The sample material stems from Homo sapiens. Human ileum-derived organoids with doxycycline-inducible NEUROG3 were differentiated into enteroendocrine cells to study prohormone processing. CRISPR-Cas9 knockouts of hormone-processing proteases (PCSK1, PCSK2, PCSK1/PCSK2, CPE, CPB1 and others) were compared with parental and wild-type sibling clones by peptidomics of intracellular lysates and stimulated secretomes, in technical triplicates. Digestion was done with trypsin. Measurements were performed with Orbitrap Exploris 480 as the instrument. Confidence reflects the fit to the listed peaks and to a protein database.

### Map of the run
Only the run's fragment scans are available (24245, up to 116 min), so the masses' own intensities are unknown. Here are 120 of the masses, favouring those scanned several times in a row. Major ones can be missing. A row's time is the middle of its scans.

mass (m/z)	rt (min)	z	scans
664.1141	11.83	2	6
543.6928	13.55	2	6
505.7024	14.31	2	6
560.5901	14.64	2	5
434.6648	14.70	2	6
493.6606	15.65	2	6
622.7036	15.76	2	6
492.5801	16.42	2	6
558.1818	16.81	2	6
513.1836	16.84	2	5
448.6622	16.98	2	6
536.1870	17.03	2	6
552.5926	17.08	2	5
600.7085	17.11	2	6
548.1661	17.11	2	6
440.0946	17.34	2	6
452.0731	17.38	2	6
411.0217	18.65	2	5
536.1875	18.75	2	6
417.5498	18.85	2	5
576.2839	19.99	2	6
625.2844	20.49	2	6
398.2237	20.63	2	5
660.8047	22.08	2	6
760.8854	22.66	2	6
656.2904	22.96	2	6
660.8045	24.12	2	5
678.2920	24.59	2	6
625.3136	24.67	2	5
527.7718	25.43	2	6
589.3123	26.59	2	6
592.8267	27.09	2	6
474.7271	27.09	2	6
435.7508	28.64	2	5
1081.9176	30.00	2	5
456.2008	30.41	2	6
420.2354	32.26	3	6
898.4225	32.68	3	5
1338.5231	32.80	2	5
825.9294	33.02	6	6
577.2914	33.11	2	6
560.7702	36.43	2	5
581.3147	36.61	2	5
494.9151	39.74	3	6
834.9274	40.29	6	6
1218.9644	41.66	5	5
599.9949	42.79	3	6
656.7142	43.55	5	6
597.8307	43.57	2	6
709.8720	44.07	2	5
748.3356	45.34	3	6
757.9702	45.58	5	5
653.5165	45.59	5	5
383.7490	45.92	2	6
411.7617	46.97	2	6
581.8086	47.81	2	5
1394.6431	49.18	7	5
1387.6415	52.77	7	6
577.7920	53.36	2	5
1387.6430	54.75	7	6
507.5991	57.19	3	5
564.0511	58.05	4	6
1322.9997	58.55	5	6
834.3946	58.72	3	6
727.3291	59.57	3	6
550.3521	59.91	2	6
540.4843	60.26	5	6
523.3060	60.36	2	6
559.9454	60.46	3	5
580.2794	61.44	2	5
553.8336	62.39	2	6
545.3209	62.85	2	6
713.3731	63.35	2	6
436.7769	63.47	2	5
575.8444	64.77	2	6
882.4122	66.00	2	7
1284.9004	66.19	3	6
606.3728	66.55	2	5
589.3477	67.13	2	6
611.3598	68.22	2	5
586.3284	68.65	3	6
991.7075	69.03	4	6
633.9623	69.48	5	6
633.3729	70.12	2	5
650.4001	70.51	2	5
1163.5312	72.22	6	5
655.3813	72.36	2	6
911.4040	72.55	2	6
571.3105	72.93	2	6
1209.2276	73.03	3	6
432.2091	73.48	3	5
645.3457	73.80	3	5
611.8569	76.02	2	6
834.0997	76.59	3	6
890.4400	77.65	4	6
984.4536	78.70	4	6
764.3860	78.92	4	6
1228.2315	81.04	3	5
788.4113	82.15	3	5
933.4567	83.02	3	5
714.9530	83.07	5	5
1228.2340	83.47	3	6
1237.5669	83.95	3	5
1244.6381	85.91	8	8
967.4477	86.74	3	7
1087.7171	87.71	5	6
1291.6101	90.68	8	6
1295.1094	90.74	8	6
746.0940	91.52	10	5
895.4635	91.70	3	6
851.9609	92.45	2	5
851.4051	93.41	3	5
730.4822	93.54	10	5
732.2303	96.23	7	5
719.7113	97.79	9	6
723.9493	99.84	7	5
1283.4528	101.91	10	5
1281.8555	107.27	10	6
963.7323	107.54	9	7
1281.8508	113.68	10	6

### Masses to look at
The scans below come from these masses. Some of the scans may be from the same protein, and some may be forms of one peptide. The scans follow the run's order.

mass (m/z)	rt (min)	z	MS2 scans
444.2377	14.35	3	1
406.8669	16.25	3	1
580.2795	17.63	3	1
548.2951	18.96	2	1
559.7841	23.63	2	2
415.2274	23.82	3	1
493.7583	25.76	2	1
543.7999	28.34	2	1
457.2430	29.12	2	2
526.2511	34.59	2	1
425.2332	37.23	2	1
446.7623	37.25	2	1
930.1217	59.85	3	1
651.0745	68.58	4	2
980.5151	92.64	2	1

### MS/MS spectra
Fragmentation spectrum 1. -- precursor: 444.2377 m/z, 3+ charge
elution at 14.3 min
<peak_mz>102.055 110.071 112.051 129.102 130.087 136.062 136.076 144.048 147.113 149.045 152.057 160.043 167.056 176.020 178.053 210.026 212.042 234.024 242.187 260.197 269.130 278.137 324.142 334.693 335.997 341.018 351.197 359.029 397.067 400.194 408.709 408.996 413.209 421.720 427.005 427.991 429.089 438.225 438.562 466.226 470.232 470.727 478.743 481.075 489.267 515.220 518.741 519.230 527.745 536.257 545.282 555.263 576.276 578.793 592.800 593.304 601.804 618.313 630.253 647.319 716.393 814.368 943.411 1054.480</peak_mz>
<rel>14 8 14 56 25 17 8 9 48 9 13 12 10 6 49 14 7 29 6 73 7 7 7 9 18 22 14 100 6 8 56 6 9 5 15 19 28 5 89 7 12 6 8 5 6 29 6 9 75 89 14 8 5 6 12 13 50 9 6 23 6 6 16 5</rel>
Likeliest peptide: KEREGLENDLK
Confidence in the match: 99%
From: Programmed cell death 6-interacting protein (PDCD6IP, Q8WUM4)
Ions assigned: 147.113: y1 | 260.197: y2 | 489.267: y4 | 618.313: y5 | 601.804: y10++ | 421.720: b7++ | 478.743: b8++ | 536.257: b9++ | 592.800: b10++ | 129.102: y1-H2O | 130.087: y1-NH3 | 242.187: y2-H2O | 413.209: b7-NH3++ | 470.232: b8-NH3++ | 1054.480: b9-NH3 | 527.745: b9-NH3++ | 438.562: prec-NH3+++ | 102.055: imm(E) | 593.304: b10++ isotope

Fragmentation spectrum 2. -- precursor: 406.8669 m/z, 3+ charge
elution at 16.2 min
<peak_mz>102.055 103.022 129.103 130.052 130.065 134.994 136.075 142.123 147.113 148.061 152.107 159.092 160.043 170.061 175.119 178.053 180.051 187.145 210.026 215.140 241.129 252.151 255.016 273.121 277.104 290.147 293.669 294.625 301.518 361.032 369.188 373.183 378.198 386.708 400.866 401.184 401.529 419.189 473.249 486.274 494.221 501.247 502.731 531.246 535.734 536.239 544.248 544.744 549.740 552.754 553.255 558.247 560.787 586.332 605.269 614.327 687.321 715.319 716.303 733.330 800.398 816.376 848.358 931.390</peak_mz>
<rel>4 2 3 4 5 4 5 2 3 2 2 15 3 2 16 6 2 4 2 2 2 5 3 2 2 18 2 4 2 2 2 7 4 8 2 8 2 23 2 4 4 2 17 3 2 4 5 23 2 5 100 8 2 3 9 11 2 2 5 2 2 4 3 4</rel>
Likeliest peptide: LTRDQWEDR
Confidence in the match: 99%
From: Ezrin (EZR, P15311)
Ions assigned: 175.119: y1 | 290.147: y2 | 419.189: y3 | 605.269: y4 | 733.330: y5 | 848.358: y6 | 502.731: y7++ | 553.255: y8++ | 215.140: b2 | 486.274: b4 | 614.327: b5 | 800.398: b6 | 273.121: y2-NH3 | 294.625: y4-NH3++ | 715.319: y5-H2O | 716.303: y5-NH3 | 494.221: y7-NH3++ | 544.248: y8-H2O++ | 544.744: y8-NH3++ | 187.145: a2 | 586.332: a5 | 400.866: prec-H2O+++ | 373.183: TRD internal | 501.247: TRDQ internal | 102.055: imm(E) | 159.092: imm(W)

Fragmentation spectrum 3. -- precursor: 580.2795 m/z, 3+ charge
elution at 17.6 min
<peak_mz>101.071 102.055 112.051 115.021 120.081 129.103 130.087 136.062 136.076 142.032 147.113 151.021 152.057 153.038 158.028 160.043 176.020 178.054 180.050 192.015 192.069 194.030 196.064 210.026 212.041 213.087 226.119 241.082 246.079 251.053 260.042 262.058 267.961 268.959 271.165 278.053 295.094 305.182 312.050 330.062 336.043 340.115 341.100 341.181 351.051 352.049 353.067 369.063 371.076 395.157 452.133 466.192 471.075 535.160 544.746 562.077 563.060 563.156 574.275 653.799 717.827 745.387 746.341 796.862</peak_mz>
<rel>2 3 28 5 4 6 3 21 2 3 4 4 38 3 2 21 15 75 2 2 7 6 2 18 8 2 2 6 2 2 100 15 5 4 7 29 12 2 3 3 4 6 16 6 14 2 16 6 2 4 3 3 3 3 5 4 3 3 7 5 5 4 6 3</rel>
Likeliest peptide: RRLDEC(cam)EEAFQGTK
Confidence in the match: 90%
From: Proteasome activator complex subunit 3 (PSME3, P61289)
Ions assigned: 147.113: y1 | 305.182: y3 | 271.165: b4++ | 544.746: b8++ | 653.799: b10++ | 717.827: b11++ | 746.341: b12++ | 796.862: b13++ | 129.103: y1-H2O | 130.087: y1-NH3 | 574.275: prec-H2O+++ | 101.071: imm(Q) | 102.055: imm(E) | 120.081: imm(F)

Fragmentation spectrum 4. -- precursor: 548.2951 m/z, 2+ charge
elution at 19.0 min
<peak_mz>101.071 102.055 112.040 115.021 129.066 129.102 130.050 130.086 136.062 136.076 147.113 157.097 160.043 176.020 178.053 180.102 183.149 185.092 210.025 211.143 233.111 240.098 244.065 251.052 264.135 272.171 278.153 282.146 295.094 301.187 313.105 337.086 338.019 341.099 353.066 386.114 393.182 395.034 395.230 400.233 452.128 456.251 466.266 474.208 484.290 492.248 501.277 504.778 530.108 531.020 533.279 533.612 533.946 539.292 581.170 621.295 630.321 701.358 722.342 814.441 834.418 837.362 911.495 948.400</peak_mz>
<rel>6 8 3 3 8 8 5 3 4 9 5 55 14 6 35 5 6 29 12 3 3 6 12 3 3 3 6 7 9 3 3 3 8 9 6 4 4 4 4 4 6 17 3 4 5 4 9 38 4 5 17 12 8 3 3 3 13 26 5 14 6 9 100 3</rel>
Likeliest peptide: SPPLAETGAPR
Confidence in the match: 99%
From: ProSAAS (PCSK1N, Q9UHG2)
Ions assigned: 272.171: y2 | 400.233: y4 | 501.277: y5 | 630.321: y6 | 701.358: y7 | 814.441: y8 | 911.495: y9 | 456.251: y9++ | 504.778: y10++ | 185.092: b2 | 282.146: b3 | 395.230: b4 | 466.266: b5 | 264.135: b3-H2O | 157.097: a2 | 539.292: prec-H2O++ | 101.071: GA-CO internal | 129.066: GA internal | 183.149: PL-CO internal | 211.143: PL internal | 102.055: imm(E)

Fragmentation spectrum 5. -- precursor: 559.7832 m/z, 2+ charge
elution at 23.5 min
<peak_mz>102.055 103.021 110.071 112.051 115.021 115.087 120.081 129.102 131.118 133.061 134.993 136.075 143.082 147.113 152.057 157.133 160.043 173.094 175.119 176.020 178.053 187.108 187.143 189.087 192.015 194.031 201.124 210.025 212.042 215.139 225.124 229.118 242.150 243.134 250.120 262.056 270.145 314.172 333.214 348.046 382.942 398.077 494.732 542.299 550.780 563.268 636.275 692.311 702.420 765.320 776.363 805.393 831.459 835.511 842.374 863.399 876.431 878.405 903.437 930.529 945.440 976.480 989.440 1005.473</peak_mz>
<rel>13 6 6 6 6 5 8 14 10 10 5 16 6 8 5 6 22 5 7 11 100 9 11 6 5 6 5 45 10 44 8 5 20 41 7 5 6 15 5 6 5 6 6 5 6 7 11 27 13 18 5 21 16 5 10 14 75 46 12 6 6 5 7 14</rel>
Likeliest peptide: LEAIEDDSVK
Confidence in the match: 99%
From: Ubiquitin carboxyl-terminal hydrolase 14 (USP14, P54578)
Ions assigned: 147.113: y1 | 333.214: y3 | 563.268: y5 | 692.311: y6 | 805.393: y7 | 876.431: y8 | 1005.473: y9 | 243.134: b2 | 314.172: b3 | 129.102: y1-H2O | 494.732: y9-NH3++ | 225.124: b2-H2O | 215.139: a2 | 550.780: prec-H2O++ | 102.055: imm(E)

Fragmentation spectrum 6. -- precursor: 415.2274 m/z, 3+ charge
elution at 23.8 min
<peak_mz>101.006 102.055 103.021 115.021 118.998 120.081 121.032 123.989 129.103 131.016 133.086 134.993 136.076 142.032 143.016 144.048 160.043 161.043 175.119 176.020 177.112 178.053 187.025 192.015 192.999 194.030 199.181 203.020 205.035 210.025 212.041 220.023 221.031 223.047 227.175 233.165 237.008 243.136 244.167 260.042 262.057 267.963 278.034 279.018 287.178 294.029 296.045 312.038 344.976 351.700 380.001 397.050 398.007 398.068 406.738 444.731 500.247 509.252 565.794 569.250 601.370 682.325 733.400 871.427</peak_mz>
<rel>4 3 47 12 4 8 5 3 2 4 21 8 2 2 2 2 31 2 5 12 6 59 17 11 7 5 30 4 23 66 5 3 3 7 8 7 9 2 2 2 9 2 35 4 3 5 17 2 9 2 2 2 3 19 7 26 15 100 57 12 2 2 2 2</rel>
Likeliest peptide: LLEGEEERLR
Confidence in the match: 99%
From: Prelamin-A/C (LMNA, P02545)
Ions assigned: 175.119: y1 | 287.178: y4++ | 351.700: y5++ | 444.731: y7++ | 509.252: y8++ | 565.794: y9++ | 227.175: b2 | 871.427: y7-NH3 | 500.247: y8-H2O++ | 199.181: a2 | 102.055: imm(E)

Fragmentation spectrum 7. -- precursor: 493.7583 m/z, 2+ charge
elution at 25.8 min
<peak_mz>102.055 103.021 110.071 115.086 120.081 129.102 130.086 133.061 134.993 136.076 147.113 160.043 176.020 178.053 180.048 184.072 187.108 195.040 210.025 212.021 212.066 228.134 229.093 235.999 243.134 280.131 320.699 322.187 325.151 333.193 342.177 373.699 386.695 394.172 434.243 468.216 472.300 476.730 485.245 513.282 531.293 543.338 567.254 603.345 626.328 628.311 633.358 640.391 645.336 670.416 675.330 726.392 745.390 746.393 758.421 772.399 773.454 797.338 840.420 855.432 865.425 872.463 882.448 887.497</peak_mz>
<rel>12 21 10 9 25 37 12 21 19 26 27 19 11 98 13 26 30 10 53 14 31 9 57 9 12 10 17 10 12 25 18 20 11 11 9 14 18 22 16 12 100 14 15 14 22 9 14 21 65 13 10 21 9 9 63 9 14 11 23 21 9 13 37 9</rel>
Likeliest peptide: NNLNPTWK
Confidence in the match: 99%
From: Copine-1 (CPNE1, Q99829)
Ions assigned: 147.113: y1 | 333.193: y2 | 434.243: y3 | 531.293: y4 | 645.336: y5 | 758.421: y6 | 872.463: y7 | 229.093: b2 | 342.177: b3 | 129.102: y1-H2O | 130.086: y1-NH3 | 513.282: y4-H2O | 628.311: y5-NH3 | 855.432: y7-NH3 | 212.066: b2-NH3 | 325.151: b3-NH3 | 485.245: prec-NH3++

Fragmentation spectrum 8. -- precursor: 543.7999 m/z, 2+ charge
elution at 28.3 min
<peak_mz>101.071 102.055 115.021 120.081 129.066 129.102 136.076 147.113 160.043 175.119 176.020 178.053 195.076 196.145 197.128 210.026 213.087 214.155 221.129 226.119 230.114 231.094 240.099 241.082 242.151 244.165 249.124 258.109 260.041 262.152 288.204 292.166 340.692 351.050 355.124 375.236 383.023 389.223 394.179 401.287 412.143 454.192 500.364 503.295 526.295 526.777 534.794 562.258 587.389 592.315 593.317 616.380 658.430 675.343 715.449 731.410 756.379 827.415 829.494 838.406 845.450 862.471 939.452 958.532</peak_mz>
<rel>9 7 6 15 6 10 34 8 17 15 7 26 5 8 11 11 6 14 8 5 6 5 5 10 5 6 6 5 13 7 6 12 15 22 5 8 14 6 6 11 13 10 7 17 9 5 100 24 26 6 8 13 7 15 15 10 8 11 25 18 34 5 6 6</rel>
Likeliest peptide: QENGASVILR
Confidence in the match: 99%
From: Elongation factor 1-delta (EEF1D, P29692)
Ions assigned: 175.119: y1 | 288.204: y2 | 401.287: y3 | 500.364: y4 | 587.389: y5 | 658.430: y6 | 715.449: y7 | 829.494: y8 | 958.532: y9 | 258.109: b2 | 240.099: b2-H2O | 241.082: b2-NH3 | 355.124: b3-NH3 | 412.143: b4-NH3 | 101.071: a1 | 230.114: a2 | 534.794: prec-H2O++ | 102.055: imm(E)

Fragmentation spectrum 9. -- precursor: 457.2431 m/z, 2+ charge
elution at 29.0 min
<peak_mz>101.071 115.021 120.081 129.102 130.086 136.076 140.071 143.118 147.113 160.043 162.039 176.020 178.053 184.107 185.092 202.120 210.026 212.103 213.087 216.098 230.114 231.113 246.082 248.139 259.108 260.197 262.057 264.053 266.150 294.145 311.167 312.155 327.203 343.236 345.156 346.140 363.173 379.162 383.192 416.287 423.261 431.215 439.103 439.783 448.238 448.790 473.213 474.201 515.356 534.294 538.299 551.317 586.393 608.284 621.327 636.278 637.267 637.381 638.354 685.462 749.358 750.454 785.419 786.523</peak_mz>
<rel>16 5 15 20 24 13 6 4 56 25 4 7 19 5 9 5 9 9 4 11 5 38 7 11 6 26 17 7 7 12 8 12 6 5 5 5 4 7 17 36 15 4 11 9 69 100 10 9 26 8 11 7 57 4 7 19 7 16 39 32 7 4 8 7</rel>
Likeliest peptide: QFSQYIK
Confidence in the match: 99%
From: Large ribosomal subunit protein uL18 (RPL5, P46777)
Ions assigned: 147.113: y1 | 260.197: y2 | 423.261: y3 | 551.317: y4 | 638.354: y5 | 785.419: y6 | 129.102: y1-H2O | 130.086: y1-NH3 | 534.294: y4-NH3 | 621.327: y5-NH3 | 311.167: y5-NH3++ | 259.108: b2-NH3 | 345.156: b3-H2O | 346.140: b3-NH3 | 473.213: b4-H2O | 474.201: b4-NH3 | 636.278: b5-H2O | 637.267: b5-NH3 | 749.358: b6-H2O | 101.071: a1 | 248.139: a2 | 448.238: prec-H2O++ | 379.162: SQY internal | 120.081: imm(F) | 136.076: imm(Y)

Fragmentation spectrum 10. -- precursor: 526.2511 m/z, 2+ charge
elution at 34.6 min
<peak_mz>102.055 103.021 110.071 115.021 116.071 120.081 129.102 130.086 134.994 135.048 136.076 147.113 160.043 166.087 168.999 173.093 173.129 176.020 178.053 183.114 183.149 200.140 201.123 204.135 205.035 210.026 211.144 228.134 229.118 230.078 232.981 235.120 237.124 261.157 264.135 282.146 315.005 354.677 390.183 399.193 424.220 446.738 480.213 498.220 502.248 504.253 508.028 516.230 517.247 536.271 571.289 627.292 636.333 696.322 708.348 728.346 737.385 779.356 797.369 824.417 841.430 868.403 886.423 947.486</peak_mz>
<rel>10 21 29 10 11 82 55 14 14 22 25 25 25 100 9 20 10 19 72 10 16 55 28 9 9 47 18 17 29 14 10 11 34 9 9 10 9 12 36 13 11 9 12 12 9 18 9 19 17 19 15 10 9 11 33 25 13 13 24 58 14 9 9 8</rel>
Likeliest peptide: VEGTEPTTAF
Confidence in the match: 70%
From: Nucleolin (NCL, P19338), if the peptide is right
Ions assigned: 166.087: y1 | 237.124: y2 | 536.271: y5 | 229.118: b2 | 516.230: b5 | 886.423: b9 | 498.220: b5-H2O | 696.322: b7-H2O | 797.369: b8-H2O | 868.403: b9-H2O | 201.123: a2 | 517.247: prec-H2O++ | 102.055: imm(E) | 120.081: imm(F)

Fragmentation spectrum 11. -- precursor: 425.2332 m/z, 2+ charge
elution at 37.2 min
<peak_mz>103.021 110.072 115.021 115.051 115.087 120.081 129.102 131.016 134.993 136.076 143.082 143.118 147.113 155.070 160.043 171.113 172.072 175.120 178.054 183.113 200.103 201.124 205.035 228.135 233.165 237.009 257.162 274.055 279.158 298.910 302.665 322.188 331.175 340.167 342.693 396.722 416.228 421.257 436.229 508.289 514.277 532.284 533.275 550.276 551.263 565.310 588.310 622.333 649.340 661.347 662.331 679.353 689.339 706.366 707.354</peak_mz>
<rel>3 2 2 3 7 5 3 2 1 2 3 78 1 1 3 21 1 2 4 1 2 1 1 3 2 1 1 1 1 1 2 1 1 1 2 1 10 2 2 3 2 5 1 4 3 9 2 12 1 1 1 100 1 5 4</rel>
Likeliest peptide: GLGNFVSR
Confidence in the match: 99%
From: Lysosomal cholesterol signaling protein (GPR155, Q7Z3F1)
Ions assigned: 175.120: y1 | 508.289: y4 | 622.333: y5 | 679.353: y6 | 396.722: y7++ | 171.113: b2 | 228.135: b3 | 588.310: b6 | 302.665: y5-H2O++ | 661.347: y6-H2O | 662.331: y6-NH3 | 331.175: y6-H2O++ | 143.118: a2 | 416.228: prec-H2O++ | 172.072: GN internal | 120.081: imm(F)

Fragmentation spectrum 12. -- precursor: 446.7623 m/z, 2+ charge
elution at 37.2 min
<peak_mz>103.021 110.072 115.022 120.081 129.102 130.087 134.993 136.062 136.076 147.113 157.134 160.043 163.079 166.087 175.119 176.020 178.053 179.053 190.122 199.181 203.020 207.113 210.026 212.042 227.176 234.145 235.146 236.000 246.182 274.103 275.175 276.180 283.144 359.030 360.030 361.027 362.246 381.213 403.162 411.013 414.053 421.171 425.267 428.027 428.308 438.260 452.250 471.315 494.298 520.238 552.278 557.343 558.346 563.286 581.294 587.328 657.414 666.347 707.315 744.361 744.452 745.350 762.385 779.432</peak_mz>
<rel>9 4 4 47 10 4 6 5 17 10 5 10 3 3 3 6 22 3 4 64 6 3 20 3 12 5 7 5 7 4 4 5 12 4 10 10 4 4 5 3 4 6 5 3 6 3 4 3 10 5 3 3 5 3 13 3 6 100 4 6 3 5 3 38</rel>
Likeliest peptide: IIGDTFVK
Confidence in the match: 95%
From: GMP synthase [glutamine-hydrolyzing] (GMPS, P49915)
Ions assigned: 147.113: y1 | 246.182: y2 | 494.298: y4 | 666.347: y6 | 779.432: y7 | 227.176: b2 | 129.102: y1-H2O | 130.087: y1-NH3 | 381.213: b4-H2O | 199.181: a2 | 274.103: GDT internal | 421.171: GDTF internal | 120.081: imm(F)

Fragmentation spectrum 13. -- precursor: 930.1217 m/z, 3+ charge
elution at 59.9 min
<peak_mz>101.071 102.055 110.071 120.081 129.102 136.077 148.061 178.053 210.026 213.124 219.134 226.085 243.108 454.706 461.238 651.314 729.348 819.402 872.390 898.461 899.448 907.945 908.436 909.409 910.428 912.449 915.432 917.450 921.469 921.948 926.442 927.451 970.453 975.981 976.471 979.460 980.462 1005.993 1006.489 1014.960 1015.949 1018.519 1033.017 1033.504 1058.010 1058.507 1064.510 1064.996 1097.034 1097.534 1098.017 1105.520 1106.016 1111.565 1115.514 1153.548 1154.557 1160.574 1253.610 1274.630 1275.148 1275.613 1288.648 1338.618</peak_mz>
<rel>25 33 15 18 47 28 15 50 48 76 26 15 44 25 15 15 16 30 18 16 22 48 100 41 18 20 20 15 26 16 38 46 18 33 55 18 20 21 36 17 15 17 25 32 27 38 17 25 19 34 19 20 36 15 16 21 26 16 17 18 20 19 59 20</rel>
Likeliest peptide: TN(deam)AITLGSAQAGQEPGPGEKRAC(cam)C(cam)ISL selected as M+1
Confidence in the match: 55%
From: Ras-related protein Rab-25 (RAB25, P57735), if the peptide is right
Ions assigned: 219.134: y2 | 915.432: y17++ | 979.460: y18++ | 1058.507: y20++ | 1033.017: b21++ | 970.453: y18-H2O++ | 101.071: imm(Q) | 102.055: imm(E)

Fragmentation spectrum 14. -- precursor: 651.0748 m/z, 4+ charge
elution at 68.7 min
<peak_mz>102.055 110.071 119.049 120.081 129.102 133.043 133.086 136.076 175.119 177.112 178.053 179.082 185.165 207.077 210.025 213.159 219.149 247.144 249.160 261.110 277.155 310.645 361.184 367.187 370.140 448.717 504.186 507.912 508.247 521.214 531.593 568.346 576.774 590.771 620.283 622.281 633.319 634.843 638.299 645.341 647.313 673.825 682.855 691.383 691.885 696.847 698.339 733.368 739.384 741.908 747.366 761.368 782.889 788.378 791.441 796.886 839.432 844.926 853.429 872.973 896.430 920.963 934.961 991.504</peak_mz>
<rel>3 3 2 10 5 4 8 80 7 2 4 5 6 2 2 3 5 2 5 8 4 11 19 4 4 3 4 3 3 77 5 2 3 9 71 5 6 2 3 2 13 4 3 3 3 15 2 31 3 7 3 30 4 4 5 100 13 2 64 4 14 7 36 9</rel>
Likeliest peptide: FVNQHLC(cam)GSHLVEALYLVC(cam)GER
Confidence in the match: 99%
From: Insulin (INS, P01308) (or a close relative)
Ions assigned: 175.119: y1 | 521.214: y4 | 261.110: y4++ | 620.283: y5 | 310.645: y5++ | 733.368: y6 | 367.187: y6++ | 896.430: y7 | 448.717: y7++ | 247.144: b2 | 361.184: b3 | 739.384: b6 | 590.771: b10++ | 647.313: b11++ | 696.847: b12++ | 761.368: b13++ | 507.912: b13+++ | 796.886: b14++ | 531.593: b14+++ | 853.429: b15++ | 934.961: b16++ | 991.504: b17++ | 504.186: y4-NH3 | 788.378: b14-NH3++ | 219.149: a2 | 185.165: LV-CO internal | 213.159: LV internal | 249.160: LY-CO internal | 277.155: LY internal | 102.055: imm(E) | 110.071: imm(H) | 120.081: imm(F) | 133.043: imm(C(cam)) | 136.076: imm(Y) | 508.247: b13+++ isotope

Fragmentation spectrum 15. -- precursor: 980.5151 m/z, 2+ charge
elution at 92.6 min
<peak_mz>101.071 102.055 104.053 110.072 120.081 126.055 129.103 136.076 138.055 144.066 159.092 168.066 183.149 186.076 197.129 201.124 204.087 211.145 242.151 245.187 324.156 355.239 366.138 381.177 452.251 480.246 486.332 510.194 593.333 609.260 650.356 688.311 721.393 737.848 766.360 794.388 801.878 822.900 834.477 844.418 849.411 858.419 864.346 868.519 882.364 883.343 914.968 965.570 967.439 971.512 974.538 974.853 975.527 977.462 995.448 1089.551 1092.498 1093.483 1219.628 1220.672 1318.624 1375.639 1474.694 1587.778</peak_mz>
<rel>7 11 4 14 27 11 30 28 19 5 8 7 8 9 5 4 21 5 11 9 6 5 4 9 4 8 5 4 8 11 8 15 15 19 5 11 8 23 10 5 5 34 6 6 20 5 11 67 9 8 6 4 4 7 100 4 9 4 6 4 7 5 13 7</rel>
Likeliest peptide: AADHDVGSELPPEGVLGALL
Confidence in the match: 99%
From: ProSAAS (PCSK1N, Q9UHG2)
Ions assigned: 245.187: y2 | 486.332: y5 | 868.519: y9 | 965.570: y10 | 510.194: b5 | 609.260: b6 | 882.364: b9 | 995.448: b10 | 1092.498: b11 | 688.311: b14++ | 1474.694: b15 | 737.848: b15++ | 1587.778: b16 | 794.388: b16++ | 822.900: b17++ | 858.419: b18++ | 914.968: b19++ | 864.346: b9-H2O | 849.411: b18-H2O++ | 971.512: prec-H2O++ | 183.149: LP-CO internal | 211.145: LP internal | 242.151: LGA internal | 324.156: PPE internal | 381.177: PPEG internal | 480.246: PPEGV internal | 593.333: PPEGVL internal | 102.055: imm(E) | 110.072: imm(H)

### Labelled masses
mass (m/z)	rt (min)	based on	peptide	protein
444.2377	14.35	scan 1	KEREGLENDLK	PDCD6IP
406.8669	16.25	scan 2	LTRDQWEDR	EZR
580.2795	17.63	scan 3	RRLDEC(cam)EEAFQGTK	PSME3
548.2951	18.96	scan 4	SPPLAETGAPR	PCSK1N
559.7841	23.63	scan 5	LEAIEDDSVK	USP14
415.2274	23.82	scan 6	LLEGEEERLR	LMNA
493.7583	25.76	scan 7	NNLNPTWK	CPNE1
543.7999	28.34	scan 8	QENGASVILR	EEF1D
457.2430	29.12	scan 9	QFSQYIK	RPL5
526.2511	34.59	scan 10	VEGTEPTTAF (uncertain)	NCL, if the peptide is right
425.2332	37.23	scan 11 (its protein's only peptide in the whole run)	GLGNFVSR	GPR155 (rests on one peptide)
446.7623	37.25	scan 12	IIGDTFVK	GMPS
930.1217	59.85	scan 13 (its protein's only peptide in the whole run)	TN(deam)AITLGSAQAGQEPGPGEKRAC(cam)C(cam)ISL selected as M+1 (uncertain)	RAB25, if the peptide is right (rests on one peptide)
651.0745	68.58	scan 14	FVNQHLC(cam)GSHLVEALYLVC(cam)GER	INS (or a close relative)
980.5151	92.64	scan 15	AADHDVGSELPPEGVLGALL	PCSK1N

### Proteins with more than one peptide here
- Scans 4 and 15: 2 peptides of ProSAAS (PCSK1N, Q9UHG2). These scans cover residues 47-57 and 221-240 of its 260 residues.